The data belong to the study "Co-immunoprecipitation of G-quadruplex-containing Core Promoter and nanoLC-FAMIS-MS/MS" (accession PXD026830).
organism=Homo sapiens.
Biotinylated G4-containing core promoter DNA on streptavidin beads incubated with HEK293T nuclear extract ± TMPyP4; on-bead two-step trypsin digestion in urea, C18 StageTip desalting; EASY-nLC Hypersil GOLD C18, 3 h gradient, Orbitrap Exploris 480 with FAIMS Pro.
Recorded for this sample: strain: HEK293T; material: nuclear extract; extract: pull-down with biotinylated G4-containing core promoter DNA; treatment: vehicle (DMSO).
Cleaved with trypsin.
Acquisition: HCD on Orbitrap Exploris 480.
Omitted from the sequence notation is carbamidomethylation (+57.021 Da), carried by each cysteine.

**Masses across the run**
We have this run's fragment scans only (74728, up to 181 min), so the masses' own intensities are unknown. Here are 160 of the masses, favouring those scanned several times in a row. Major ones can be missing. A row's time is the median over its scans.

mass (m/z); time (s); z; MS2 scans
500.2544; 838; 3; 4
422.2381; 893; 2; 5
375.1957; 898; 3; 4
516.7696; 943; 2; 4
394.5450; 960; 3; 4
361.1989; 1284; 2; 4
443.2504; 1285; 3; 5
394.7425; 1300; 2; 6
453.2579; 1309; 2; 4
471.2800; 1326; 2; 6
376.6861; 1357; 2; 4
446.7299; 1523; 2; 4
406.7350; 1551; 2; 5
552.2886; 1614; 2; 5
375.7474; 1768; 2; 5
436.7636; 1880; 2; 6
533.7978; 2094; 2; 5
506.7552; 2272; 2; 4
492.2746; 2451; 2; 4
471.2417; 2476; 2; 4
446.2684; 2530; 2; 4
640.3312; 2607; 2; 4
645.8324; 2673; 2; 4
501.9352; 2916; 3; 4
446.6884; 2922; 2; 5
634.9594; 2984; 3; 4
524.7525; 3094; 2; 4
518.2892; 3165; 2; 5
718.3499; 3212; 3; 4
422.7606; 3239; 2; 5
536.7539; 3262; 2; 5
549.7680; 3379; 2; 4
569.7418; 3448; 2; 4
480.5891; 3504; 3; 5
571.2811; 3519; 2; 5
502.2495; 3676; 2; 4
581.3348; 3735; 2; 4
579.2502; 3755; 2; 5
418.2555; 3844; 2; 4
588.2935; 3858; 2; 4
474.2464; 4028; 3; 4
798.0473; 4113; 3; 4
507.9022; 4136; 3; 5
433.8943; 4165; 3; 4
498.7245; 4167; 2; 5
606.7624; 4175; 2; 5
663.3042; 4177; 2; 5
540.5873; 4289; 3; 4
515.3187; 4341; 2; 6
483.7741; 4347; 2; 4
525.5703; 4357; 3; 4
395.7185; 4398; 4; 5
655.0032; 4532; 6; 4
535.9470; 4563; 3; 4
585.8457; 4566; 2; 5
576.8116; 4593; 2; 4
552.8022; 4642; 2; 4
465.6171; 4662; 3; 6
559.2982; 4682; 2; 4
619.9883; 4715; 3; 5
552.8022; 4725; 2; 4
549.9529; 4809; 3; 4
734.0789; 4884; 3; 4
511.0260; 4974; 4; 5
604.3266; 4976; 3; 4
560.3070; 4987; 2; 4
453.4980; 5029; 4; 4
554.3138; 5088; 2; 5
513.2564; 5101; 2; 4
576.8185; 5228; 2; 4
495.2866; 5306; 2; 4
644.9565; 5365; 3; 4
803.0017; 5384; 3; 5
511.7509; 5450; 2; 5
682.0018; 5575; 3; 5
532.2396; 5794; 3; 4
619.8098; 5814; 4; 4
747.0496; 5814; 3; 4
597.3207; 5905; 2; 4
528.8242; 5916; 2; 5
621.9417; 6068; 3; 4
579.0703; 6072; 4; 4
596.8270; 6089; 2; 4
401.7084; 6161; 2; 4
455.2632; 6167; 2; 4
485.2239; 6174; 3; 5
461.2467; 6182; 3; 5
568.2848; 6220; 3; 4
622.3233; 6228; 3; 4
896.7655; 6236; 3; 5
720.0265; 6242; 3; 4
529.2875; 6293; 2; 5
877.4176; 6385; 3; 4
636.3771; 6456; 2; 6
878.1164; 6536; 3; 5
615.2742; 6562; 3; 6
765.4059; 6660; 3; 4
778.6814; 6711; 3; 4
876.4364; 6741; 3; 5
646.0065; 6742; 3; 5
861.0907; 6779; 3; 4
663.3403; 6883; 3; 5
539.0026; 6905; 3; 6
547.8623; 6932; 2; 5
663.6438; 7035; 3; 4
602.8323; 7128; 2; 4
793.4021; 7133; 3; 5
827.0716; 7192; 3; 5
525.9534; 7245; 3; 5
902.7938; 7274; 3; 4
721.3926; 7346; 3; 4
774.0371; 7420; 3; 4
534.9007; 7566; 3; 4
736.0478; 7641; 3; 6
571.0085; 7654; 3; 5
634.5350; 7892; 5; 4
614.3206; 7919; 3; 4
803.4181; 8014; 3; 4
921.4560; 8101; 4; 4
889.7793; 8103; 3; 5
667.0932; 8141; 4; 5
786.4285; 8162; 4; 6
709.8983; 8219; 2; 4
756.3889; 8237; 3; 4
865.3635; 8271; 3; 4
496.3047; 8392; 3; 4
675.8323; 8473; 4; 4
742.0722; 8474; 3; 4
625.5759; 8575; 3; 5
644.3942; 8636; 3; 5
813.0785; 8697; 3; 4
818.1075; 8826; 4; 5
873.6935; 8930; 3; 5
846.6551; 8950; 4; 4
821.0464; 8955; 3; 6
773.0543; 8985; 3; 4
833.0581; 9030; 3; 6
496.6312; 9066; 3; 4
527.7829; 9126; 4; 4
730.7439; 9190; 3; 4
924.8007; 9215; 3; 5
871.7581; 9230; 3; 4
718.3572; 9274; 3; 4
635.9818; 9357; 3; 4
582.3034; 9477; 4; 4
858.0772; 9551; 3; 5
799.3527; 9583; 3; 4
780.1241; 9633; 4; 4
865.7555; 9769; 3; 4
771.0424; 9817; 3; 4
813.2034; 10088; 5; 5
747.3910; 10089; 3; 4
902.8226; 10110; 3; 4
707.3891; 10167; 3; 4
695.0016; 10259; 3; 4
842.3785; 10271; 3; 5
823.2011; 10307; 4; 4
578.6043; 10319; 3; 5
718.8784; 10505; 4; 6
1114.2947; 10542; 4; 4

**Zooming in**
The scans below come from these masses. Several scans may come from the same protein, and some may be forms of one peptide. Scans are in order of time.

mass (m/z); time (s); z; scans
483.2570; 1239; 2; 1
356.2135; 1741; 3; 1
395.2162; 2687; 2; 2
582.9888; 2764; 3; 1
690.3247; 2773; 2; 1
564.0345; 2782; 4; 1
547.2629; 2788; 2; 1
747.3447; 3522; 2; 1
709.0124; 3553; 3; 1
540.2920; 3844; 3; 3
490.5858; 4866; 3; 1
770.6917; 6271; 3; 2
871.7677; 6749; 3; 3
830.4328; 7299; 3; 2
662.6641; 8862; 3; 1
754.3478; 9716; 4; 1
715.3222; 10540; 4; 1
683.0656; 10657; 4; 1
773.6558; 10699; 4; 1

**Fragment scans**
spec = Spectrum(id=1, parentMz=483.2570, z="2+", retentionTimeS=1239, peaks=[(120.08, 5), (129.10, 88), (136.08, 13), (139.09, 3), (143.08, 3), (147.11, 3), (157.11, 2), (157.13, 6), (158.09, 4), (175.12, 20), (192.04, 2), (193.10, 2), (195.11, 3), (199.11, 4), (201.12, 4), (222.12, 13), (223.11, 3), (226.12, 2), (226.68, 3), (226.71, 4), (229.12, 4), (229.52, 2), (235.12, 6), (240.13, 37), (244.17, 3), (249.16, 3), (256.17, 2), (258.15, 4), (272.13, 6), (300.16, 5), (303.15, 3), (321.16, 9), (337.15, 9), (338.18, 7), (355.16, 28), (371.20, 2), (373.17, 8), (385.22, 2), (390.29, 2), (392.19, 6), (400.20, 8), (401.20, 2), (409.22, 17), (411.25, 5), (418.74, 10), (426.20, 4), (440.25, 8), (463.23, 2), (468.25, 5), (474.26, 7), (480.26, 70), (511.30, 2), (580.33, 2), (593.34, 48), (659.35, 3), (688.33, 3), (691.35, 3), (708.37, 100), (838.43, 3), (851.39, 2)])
Sequence: EKDIAAYR - 99%
From: High mobility group protein B1 (HMGB1, P09429) (or a close relative)
Assignments:
136.08  imm Y
143.08  internal AA
157.11  y1-H2O+
158.09  y1-NH3+
175.12  y1+
201.12  internal DI-CO
229.12  internal DI
235.12  b4-NH3++
240.13  b2-H2O+
258.15  b2+
300.16  internal DIA
321.16  y2-NH3+
338.18  y2+
355.16  b3-H2O+
371.20  internal DIAA
373.17  b3+
392.19  y3-NH3+
409.22  y3+
418.74  y7++
463.23  y4-NH3+
468.25  b4-H2O+
474.26  prec-H2O++
480.26  y4+
593.34  y5+
691.35  y6-NH3+
708.37  y6+

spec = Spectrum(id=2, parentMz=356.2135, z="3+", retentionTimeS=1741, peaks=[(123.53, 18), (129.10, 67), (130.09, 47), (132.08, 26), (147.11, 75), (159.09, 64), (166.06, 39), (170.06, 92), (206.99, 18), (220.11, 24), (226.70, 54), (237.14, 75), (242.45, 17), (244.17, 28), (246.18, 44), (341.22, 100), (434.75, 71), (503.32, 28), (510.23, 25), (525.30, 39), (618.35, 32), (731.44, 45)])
Sequence: VVHIDSGIVK - 99%
From: Heat shock factor protein 2 (HSF2, Q03933)
Assignments:
129.10  y1-H2O+
130.09  y1-NH3+
147.11  y1+
246.18  y2+
434.75  y8++
503.32  y5+
618.35  y6+
731.44  y7+

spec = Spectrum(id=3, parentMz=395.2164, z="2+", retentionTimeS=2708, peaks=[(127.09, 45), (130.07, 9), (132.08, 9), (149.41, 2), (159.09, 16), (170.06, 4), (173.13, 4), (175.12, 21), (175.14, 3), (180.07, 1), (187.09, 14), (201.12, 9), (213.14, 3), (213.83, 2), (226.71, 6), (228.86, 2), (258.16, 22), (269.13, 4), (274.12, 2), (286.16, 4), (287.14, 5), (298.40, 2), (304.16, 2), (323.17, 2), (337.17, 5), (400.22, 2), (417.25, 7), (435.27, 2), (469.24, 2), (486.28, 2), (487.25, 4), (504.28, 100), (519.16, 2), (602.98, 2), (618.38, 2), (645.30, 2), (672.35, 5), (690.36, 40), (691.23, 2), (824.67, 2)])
Sequence: no peptide assigned

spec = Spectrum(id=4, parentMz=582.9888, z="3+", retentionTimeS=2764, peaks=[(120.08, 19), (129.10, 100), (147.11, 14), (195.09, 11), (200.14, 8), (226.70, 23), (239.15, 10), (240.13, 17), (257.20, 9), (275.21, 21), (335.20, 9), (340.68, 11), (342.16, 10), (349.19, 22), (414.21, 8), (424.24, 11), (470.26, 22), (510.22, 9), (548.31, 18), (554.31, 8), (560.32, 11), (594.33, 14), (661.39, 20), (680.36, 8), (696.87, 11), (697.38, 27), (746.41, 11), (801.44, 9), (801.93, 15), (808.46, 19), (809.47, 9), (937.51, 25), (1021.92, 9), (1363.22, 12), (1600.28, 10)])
Sequence: KQVFGHLEFLSGEKK - 99%
From: Lysine-rich nucleolar protein 1 (KNOP1, Q1ED39)
Assignments:
120.08  imm F
129.10  y1-H2O+
147.11  y1+
195.09  internal GH
239.15  b2-H2O+
240.13  b2-NH3+
257.20  y2-H2O+
275.21  y2+
340.68  b6-NH3++
342.16  internal FGH
349.19  b6++
470.26  b8++
548.31  y5+
560.32  b5+
594.33  y10++
661.39  y6+
680.36  b6-NH3+
697.38  b6+
808.46  y7+
937.51  y8+

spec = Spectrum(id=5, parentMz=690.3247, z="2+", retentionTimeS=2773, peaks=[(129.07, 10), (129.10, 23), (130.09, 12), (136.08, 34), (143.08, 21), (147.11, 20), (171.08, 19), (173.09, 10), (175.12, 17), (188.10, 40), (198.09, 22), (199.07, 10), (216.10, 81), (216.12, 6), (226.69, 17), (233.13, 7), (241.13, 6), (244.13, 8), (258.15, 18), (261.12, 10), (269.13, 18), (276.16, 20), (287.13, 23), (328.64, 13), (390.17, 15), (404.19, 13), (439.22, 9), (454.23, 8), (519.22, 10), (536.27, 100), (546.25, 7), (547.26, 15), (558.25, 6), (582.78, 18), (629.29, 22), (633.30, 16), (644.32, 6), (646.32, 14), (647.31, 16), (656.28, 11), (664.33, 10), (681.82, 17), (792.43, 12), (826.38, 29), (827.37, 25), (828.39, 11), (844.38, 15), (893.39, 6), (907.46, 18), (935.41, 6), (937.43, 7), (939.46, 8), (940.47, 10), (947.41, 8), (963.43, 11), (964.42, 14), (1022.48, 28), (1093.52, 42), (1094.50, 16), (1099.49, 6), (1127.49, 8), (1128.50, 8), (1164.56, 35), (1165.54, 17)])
Sequence: NTAADDKQPYEK - 99%
From: High mobility group protein B1 (HMGB1, P09429)
Assignments:
129.10  y1-H2O+
130.09  y1-NH3+
136.08  imm Y
143.08  internal AA
147.11  y1+
173.09  internal TA
188.10  a2+
198.09  b2-H2O+
199.07  b2-NH3+
216.10  b2+
233.13  internal PY-CO
244.13  internal DK
258.15  y2-H2O+
261.12  internal PY
269.13  b3-H2O+
276.16  y2+
287.13  b3+
390.17  internal PYE
439.22  y3+
454.23  y7++
536.27  y4+
547.26  y9++
582.78  y10++
633.30  y11++
646.32  y5-H2O+
647.31  y5-NH3+
664.33  y5+
681.82  prec-NH3++
792.43  y6+
826.38  b8-H2O+
844.38  b8+
907.46  y7+
1022.48  y8+
1093.52  y9+
1164.56  y10+

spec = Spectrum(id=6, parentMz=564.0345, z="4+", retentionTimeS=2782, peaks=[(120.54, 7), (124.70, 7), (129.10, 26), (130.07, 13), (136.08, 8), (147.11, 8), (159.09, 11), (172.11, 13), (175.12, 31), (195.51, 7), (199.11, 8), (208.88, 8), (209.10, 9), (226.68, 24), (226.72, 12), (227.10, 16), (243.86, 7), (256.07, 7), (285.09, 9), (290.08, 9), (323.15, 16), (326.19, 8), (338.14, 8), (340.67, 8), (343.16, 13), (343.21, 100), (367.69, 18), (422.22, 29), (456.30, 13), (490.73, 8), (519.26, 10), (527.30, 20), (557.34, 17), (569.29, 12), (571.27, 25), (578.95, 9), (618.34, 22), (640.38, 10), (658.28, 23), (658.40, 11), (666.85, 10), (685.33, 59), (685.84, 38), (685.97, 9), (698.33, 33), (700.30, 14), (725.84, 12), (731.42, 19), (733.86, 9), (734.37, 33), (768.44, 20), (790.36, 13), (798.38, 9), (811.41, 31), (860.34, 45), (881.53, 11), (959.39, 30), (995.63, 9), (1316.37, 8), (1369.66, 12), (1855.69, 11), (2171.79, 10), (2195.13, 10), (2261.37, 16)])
Sequence: KGVSTLCEEHVEPETTLPAR - 90%
From: Lysine-rich nucleolar protein 1 (KNOP1, Q1ED39)
Assignments:
172.11  y3++
175.12  y1+
326.19  y3-NH3+
343.21  y3+
456.30  y4+
557.34  y5+
571.27  b10++
640.38  y6-H2O+
658.40  y6+
685.33  b12++
733.86  b13++
798.38  b14++
1369.66  b12+
Likely co-fragmented peptide: LREQLQLLEEQHR/3 at m/z 564.64, with b4+ 527.30, y4+ 569.29, y5+ 698.33, b6+ 768.44, y6+ 811.41, b7+ 881.53

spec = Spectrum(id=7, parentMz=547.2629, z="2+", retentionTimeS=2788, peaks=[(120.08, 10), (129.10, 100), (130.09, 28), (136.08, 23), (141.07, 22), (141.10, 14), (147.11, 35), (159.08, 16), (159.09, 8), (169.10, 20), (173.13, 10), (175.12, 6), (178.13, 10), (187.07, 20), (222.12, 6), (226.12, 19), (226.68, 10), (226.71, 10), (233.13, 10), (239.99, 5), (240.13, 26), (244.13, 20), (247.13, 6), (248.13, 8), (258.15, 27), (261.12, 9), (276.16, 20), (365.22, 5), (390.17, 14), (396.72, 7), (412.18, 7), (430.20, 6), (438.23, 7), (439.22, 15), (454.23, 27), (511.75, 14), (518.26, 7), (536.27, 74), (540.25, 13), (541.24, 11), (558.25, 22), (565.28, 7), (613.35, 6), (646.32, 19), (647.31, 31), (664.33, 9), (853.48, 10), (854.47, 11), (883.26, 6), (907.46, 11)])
Against scan 5, this peptide measures about 286.12 Da lighter. Shared peaks include scan 5's y1+, y2+, y3+, y4+, y5+, y7+ and y7++. Moved by the same mass: that scan's b8+ to 558.25 (b5+ here).
Sequence: ADDKQPYEK - 99%
From: High mobility group protein B1 (HMGB1, P09429)
Assignments:
129.10  y1-H2O+
130.09  y1-NH3+
136.08  imm Y
147.11  y1+
159.08  a2+
187.07  b2+
226.12  internal QP
233.13  internal PY-CO
244.13  internal DK
258.15  y2-H2O+
261.12  internal PY
276.16  y2+
390.17  internal PYE
396.72  y6++
412.18  b4-H2O+
439.22  y3+
454.23  y7++
511.75  y8++
518.26  y4-H2O+
536.27  y4+
540.25  b5-H2O+
558.25  b5+
646.32  y5-H2O+
647.31  y5-NH3+
664.33  y5+
907.46  y7+

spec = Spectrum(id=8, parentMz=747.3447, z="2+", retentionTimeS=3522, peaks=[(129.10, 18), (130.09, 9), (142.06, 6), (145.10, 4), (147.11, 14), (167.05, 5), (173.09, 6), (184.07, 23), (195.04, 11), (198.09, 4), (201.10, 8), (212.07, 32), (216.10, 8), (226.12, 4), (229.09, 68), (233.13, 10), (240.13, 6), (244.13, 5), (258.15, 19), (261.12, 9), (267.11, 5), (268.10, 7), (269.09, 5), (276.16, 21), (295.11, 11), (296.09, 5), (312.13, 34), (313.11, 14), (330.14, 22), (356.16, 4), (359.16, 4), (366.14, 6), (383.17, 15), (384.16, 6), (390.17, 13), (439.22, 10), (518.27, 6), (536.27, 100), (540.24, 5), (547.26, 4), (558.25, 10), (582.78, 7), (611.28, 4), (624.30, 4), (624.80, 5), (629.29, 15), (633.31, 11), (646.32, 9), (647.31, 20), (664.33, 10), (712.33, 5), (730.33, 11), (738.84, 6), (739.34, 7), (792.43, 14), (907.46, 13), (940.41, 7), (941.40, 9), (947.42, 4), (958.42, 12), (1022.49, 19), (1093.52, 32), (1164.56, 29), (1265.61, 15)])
Relative to scan 5, this peptide measures about 114.04 Da heavier. The peaks in common include that scan's y6+, y7+, y8+, y9+, y9++, y10+, y10++ and y11++. Moved by the same mass: scan 5's b2+ to 330.14 (b3+ here), b8+ to 958.42 (b9+ here).
Sequence: NNTAADDKQPYEK - 99%
From: High mobility group protein B1 (HMGB1, P09429)
Assignments:
129.10  y1-H2O+
130.09  y1-NH3+
145.10  internal TA-CO
147.11  y1+
173.09  internal TA
198.09  internal NT-H2O
201.10  a2+
212.07  b2-NH3+
216.10  internal NT
226.12  internal QP
229.09  b2+
233.13  internal PY-CO
244.13  internal DK
258.15  y2-H2O+
261.12  internal PY
276.16  y2+
312.13  b3-H2O+
313.11  b3-NH3+
330.14  b3+
359.16  internal DDK
383.17  b4-H2O+
390.17  internal PYE
439.22  y3+
518.27  y4-H2O+
536.27  y4+
547.26  y9++
582.78  y10++
624.30  y11-H2O++
624.80  y11-H2O++ isotope
633.31  y11++
646.32  y5-H2O+
647.31  y5-NH3+
664.33  y5+
738.84  prec-NH3++
739.34  prec-NH3++ isotope
792.43  y6+
907.46  y7+
940.41  b9-H2O+
941.40  b9-NH3+
958.42  b9+
1022.49  y8+
1093.52  y9+
1164.56  y10+
1265.61  y11+

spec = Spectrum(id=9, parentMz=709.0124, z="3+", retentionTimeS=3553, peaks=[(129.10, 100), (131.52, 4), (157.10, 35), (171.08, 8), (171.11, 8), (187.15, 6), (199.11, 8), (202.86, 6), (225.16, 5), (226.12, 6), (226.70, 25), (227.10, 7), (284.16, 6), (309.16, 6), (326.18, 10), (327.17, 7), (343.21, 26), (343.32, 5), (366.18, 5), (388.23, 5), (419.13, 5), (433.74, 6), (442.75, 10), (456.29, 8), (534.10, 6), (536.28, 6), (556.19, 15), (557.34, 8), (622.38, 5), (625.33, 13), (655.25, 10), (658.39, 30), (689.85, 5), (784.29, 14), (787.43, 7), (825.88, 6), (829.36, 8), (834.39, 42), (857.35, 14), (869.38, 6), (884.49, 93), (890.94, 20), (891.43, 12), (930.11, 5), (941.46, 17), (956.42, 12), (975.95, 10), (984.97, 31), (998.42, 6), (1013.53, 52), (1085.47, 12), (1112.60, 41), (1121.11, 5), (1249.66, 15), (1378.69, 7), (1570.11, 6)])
Against scan 6, this peptide measures about 128.09 Da lighter. Recurring here: that scan's y3+, y4+, y5+ and y6+.
Sequence: GVSTLCEEHVEPETTLPAR - 99%
From: Lysine-rich nucleolar protein 1 (KNOP1, Q1ED39)
Assignments:
129.10  a2+
157.10  b2+
199.11  internal EP-CO
226.12  b3-H2O+
227.10  internal EP
326.18  y3-NH3+
327.17  b4-H2O+
343.21  y3+
366.18  internal EHV
433.74  y8-H2O++
442.75  y8++
456.29  y4+
557.34  y5+
625.33  y11++
658.39  y6+
689.85  y12++
787.43  y7+
825.88  y14-NH3++
834.39  y14++
884.49  y8+
890.94  y15++
941.46  y16++
975.95  b18++
984.97  y17++
1013.53  y9+
1112.60  y10+
1249.66  y11+
1378.69  y12+

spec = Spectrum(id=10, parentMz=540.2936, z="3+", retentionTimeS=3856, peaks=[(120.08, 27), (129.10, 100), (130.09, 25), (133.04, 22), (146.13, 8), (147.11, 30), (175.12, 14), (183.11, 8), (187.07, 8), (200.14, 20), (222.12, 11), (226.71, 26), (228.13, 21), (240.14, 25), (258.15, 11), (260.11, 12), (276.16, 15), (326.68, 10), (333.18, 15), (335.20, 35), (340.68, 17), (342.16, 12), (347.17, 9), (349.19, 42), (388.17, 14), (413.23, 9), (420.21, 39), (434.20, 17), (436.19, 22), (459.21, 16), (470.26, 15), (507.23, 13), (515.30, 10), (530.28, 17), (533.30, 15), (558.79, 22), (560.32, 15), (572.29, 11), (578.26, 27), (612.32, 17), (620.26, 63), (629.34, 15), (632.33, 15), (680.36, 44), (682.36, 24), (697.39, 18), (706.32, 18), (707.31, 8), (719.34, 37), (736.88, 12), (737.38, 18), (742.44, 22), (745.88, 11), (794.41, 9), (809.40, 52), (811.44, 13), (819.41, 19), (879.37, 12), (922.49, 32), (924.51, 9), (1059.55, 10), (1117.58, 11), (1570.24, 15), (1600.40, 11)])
Against scan 4, this peptide measures about 128.09 Da lighter. Recurring here: that scan's b5+, b6+, b6++, b8++ and y1+. Moved by the same mass, divided by the ion's charge: that scan's y6+ to 533.30 (y5+ here), y7+ to 680.36 (y6+ here), y8+ to 809.40 (y7+ here), y10++ to 530.28 (y9++ here).
Sequence: KQVFGHLEFLSGEK - 99%
From: Lysine-rich nucleolar protein 1 (KNOP1, Q1ED39)
Assignments:
120.08  imm F
129.10  y1-H2O+
130.09  y1-NH3+
147.11  y1+
187.07  internal GE
200.14  internal QV-CO
228.13  internal QV
240.14  b2-NH3+
258.15  y2-H2O+
276.16  y2+
333.18  y3+
340.68  y6++
342.16  internal FGH
349.19  b6++
420.21  y4+
470.26  b8++
530.28  y9++
533.30  y5+
558.79  y10++
560.32  b5+
632.33  y11++
680.36  y6+
697.39  b6+
736.88  b13++
737.38  y13-NH3++
745.88  y13++
809.40  y7+
922.49  y8+
1059.55  y9+
Likely co-fragmented peptide: KLCLNICVGESGDR/3 at m/z 540.93, with y1+ 175.12, y3+ 347.17, y4+ 434.20, y6+ 620.26, b5+ 629.34, y7+ 719.34, b6+ 742.44, y8+ 879.37

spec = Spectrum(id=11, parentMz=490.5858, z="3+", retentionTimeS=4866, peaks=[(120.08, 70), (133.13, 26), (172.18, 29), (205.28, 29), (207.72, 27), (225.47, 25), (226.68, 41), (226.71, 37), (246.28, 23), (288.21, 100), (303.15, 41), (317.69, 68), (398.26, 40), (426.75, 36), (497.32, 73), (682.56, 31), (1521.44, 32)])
Sequence: RQLVHFAWEHF - 99%
From: Opioid growth factor receptor (OGFR, Q9NZT2)
Assignments:
120.08  imm F
303.15  y2+
317.69  b5++
398.26  b3+
426.75  b7++
497.32  b4+

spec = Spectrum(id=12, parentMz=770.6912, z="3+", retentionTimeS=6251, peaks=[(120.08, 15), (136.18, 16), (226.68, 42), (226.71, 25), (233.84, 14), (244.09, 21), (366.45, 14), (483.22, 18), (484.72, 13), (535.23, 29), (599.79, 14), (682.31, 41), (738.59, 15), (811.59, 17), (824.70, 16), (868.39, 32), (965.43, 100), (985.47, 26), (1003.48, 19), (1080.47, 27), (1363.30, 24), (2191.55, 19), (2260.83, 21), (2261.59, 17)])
Sequence: KGAQDPTAFSVQDPWFCEAR - 90%
From: Lysine-rich nucleolar protein 1 (KNOP1, Q1ED39)
Assignments:
120.08  imm F
244.09  internal QD
483.22  y7++
535.23  y4+
682.31  y5+
868.39  y6+
965.43  y7+
985.47  b10-H2O+
1003.48  b10+
1080.47  y8+

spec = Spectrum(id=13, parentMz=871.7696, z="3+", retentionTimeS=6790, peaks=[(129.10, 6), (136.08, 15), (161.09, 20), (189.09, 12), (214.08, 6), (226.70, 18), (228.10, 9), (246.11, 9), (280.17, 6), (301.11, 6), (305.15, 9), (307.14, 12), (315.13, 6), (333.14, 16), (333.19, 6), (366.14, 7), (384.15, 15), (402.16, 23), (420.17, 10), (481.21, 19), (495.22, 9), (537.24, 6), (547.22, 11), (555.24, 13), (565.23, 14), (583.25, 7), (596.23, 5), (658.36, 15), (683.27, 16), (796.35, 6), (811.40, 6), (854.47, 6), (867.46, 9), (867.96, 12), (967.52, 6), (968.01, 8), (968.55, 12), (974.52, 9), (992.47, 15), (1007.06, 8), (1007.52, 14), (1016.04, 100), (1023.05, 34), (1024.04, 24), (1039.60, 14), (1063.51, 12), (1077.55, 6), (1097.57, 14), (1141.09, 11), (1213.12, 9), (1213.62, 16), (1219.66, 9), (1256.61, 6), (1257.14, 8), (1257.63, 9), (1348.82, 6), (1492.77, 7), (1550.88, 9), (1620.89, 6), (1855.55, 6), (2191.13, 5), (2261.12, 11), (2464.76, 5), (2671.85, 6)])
Sequence: SSGTSYPDVLKCLKAPILSDSSCK - 90%
From: Serine protease 1 (PRSS1, P00760, Bos taurus), a common contaminant
Assignments:
129.10  y1-H2O+
136.08  imm Y
214.08  b3-H2O+
228.10  internal SGT-H2O
246.11  internal SGT
305.15  a4+
307.14  y2+
315.13  b4-H2O+
333.14  b4+
402.16  b5-H2O+
420.17  b5+
481.21  y4+
555.24  a6+
565.23  b6-H2O+
583.25  b6+
596.23  y5+
683.27  y6+
796.35  y7+
967.52  y17++
1007.52  y18-NH3++
1016.04  y18++
1077.55  y10+
1097.57  y19++
1141.09  y20++

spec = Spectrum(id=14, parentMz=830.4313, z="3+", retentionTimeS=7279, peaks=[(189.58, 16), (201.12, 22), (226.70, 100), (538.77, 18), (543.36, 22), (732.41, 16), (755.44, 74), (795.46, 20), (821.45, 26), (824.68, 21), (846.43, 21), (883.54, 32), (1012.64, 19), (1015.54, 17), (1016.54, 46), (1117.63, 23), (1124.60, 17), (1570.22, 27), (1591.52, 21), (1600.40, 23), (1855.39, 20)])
Sequence: VTMQFELEVCQLQKPDVVGIR - 90%
From: Isoform 2 of Maternal embryonic leucine zipper kinase (MELK, Q14680-2) (or a close relative)
Assignments:
201.12  b2+
543.36  y5+
755.44  y7+
883.54  y8+
1015.54  y17++

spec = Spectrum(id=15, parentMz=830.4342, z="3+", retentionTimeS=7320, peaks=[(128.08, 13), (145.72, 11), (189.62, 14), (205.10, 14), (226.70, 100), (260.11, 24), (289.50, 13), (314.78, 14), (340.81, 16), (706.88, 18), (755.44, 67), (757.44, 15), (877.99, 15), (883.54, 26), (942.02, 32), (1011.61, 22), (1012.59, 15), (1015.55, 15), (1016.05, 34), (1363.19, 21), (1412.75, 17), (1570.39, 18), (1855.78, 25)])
Same precursor as scan 14. Recurring here: scan 14's y7+, y8+ and y17++.
Sequence: VTMQFELEVCQLQKPDVVGIR - 90%
From: Isoform 2 of Maternal embryonic leucine zipper kinase (MELK, Q14680-2) (or a close relative)
Assignments:
706.88  y12++
755.44  y7+
883.54  y8+
942.02  y16++
1011.61  y9+
1015.55  y17++
1016.05  y17++ isotope
1412.75  y12+

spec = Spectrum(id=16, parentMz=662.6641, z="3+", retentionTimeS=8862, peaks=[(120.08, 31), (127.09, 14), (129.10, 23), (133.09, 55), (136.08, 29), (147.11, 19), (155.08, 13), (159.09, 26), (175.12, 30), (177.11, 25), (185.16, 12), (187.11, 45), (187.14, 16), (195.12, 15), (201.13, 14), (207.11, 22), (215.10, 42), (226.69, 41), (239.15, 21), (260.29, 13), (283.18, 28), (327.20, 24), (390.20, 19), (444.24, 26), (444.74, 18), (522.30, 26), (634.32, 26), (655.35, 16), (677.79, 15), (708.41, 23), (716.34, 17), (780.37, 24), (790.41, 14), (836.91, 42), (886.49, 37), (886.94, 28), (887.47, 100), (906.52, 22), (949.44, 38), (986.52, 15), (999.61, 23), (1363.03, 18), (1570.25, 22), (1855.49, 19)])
Sequence: DVVLQWGEMPTSVAYIR with a sodium ion in place of a proton (+21.982 Da); the site is not settled - 90%
From: Mitogen-activated protein kinase kinase kinase kinase 4 (MAP4K4, O95819)
Assignments:
136.08  imm Y
159.09  imm W
175.12  y1+
187.11  a2+
215.10  b2+
522.30  y4+
708.41  y6+
716.34  y12++
780.37  y13++
836.91  y14++
906.52  y8+
949.44  b8+

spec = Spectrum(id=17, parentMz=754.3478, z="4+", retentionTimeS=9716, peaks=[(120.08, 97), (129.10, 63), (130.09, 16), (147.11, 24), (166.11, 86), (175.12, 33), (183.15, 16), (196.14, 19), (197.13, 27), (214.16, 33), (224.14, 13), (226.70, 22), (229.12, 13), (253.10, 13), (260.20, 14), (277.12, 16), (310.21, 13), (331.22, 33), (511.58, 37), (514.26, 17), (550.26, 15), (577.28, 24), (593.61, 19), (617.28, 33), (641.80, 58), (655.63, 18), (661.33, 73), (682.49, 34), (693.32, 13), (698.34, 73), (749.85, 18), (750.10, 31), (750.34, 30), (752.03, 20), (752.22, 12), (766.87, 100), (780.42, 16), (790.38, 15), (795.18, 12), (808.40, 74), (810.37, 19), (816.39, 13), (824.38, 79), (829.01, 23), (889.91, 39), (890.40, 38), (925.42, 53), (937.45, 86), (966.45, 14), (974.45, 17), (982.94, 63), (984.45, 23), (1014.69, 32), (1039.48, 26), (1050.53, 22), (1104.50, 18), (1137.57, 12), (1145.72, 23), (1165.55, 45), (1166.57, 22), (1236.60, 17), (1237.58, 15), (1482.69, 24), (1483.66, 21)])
Sequence: ERDLFFELDAMDHLESFIAECDRR - 99%
From: Putative RNA-binding protein Luc7-like 1 (LUC7L, Q9NQ29)
Assignments:
120.08  imm F
166.11  y2++
175.12  y1+
229.12  internal DL
253.10  internal DH
277.12  internal FE
331.22  y2+
511.58  y12+++
514.26  b4+
577.28  y9++
593.61  y14+++
617.28  y15+++
641.80  y10++
655.63  y16+++
661.33  b5+
693.32  y17+++
698.34  y11++
749.85  prec-H2O++++
750.10  prec-NH3++++
766.87  y12++
808.40  b6+
810.37  b13++
824.38  y13++
889.91  y14++
925.42  y15++
937.45  b7+
982.94  y16++
1039.48  y17++
1050.53  b8+
1165.55  b9+
1236.60  b10+

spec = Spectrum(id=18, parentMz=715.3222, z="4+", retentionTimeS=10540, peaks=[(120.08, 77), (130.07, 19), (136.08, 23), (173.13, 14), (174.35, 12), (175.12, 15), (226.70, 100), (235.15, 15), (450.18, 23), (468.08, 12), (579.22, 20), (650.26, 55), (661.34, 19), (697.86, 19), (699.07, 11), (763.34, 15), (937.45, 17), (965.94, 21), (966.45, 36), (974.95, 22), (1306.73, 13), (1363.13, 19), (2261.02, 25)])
Against scan 17, the neutral mass is about 156.10 Da lighter. Shared peaks include scan 17's b5+, b7+ and y1+.
Sequence: ERDLFFELDAMDHLESFIAECDR - 90%
From: Putative RNA-binding protein Luc7-like 1 (LUC7L, Q9NQ29)
Assignments:
120.08  imm F
175.12  y1+
450.18  y3+
579.22  y4+
650.26  y5+
661.34  b5+
763.34  y6+
937.45  b7+
965.94  b16-H2O++
966.45  b16-NH3++
974.95  b16++

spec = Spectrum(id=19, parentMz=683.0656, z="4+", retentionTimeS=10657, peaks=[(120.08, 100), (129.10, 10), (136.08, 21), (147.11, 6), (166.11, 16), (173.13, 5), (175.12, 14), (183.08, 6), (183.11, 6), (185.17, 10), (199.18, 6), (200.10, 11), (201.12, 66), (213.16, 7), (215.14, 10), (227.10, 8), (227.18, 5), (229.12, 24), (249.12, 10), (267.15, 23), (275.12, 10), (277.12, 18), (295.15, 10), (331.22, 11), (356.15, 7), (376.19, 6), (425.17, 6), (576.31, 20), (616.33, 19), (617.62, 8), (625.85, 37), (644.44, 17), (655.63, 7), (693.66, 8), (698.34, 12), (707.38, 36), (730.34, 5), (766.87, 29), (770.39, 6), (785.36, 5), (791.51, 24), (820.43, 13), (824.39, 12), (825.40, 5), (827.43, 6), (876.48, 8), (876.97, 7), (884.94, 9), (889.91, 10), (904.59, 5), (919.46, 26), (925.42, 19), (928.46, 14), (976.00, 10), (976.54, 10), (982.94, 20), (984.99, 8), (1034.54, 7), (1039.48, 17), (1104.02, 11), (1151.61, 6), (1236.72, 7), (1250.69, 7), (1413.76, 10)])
Against scan 17, the neutral mass is about 285.13 Da lighter. Shared peaks include that scan's y11++, y12++, y13++, y14++, y15++, y16++, y16+++ and y17++.
Sequence: DLFFELDAMDHLESFIAECDRR - 99%
From: Putative RNA-binding protein Luc7-like 1 (LUC7L, Q9NQ29)
Assignments:
120.08  imm F
166.11  y2++
175.12  y1+
201.12  a2+
229.12  b2+
249.12  internal FE-CO
267.15  internal FF-CO
277.12  internal FE
295.15  internal FF
331.22  y2+
376.19  b3+
655.63  y16+++
698.34  y11++
766.87  y12++
785.36  y19+++
824.39  y13++
889.91  y14++
925.42  y15++
982.94  y16++
1039.48  y17++

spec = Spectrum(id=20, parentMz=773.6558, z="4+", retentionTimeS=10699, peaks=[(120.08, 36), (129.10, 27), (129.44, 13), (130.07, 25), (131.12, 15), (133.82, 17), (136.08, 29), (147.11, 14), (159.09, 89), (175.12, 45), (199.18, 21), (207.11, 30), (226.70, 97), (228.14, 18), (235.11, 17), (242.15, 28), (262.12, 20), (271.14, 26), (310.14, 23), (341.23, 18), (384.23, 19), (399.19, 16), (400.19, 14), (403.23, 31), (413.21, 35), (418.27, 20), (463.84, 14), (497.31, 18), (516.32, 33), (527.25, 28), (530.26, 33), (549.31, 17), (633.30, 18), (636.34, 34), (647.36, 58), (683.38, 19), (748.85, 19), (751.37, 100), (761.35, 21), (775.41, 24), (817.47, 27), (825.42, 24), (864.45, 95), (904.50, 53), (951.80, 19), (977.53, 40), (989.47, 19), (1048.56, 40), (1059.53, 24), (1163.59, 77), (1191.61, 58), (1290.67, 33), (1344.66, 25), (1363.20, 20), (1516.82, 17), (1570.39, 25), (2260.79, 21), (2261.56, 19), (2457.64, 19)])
Sequence: FNSEILCAALWGVNLLVGTESGLMLLDR - 90%
From: Mitogen-activated protein kinase kinase kinase kinase 4 (MAP4K4, O95819)
Assignments:
120.08  imm F
159.09  imm W
175.12  y1+
262.12  b2+
271.14  internal GVN
384.23  internal GVNL
403.23  y3+
516.32  y4+
647.36  y5+
817.47  y7+
904.50  y8+
1191.61  y11+
1290.67  y12+
1344.66  b12-H2O+
1363.20  y25-H2O++
1516.82  y14+
Likely co-fragmented peptide: YAPTEAQLNAVDALIDSMSLAK/3 at m/z 774.39, with y1+ 147.11, b2+ 235.11, y5+ 549.31, y6+ 636.34, y7+ 751.37, b7+ 761.35, y8+ 864.45, y9+ 977.53, y11+ 1163.59

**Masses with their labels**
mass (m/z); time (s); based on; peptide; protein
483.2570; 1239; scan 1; EKDIAAYR; HMGB1 (or a close relative)
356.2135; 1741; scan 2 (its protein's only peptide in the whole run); VVHIDSGIVK; HSF2 (rests on one peptide)
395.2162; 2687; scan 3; unlabelled; -
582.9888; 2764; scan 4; KQVFGHLEFLSGEKK; KNOP1
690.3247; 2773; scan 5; NTAADDKQPYEK; HMGB1
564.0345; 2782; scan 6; KGVSTLCEEHVEPETTLPAR; KNOP1
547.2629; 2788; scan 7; ADDKQPYEK; HMGB1
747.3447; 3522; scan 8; NNTAADDKQPYEK; HMGB1
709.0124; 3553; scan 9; GVSTLCEEHVEPETTLPAR; KNOP1
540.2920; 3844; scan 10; KQVFGHLEFLSGEK; KNOP1
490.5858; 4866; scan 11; RQLVHFAWEHF; OGFR
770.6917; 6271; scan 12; KGAQDPTAFSVQDPWFCEAR; KNOP1
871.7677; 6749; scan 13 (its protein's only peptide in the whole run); SSGTSYPDVLKCLKAPILSDSSCK; PRSS1 of Bos taurus, a contaminant (rests on one peptide)
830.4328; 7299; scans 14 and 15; VTMQFELEVCQLQKPDVVGIR; MELK (or a close relative)
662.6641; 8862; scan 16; DVVLQWGEMPTSVAYIR plus a sodium ion in place of a proton (+21.982 Da), site not determined; MAP4K4
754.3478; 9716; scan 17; ERDLFFELDAMDHLESFIAECDRR; LUC7L
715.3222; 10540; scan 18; ERDLFFELDAMDHLESFIAECDR; LUC7L
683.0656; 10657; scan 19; DLFFELDAMDHLESFIAECDRR; LUC7L
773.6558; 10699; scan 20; FNSEILCAALWGVNLLVGTESGLMLLDR; MAP4K4

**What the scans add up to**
- Scans 1, 5, 7 and 8: 4 peptides of High mobility group protein B1 (HMGB1, P09429). These scans cover residues 134-146 and 156-163 of its 215 residues. 1 of the peptides could also come from a close relative.
- Scans 4, 6, 9, 10 and 12: 5 peptides of Lysine-rich nucleolar protein 1 (KNOP1, Q1ED39). These scans cover residues 72-91, 101-115 and 156-175 of its 458 residues.
- Scans 16 and 20: 2 peptides of Mitogen-activated protein kinase kinase kinase kinase 4 (MAP4K4, O95819). These scans cover residues 925-952 and 1153-1169 of its 1239 residues.
- Scans 17, 18 and 19: 3 peptides of Putative RNA-binding protein Luc7-like 1 (LUC7L, Q9NQ29). These scans cover residues 77-100 of its 371 residues.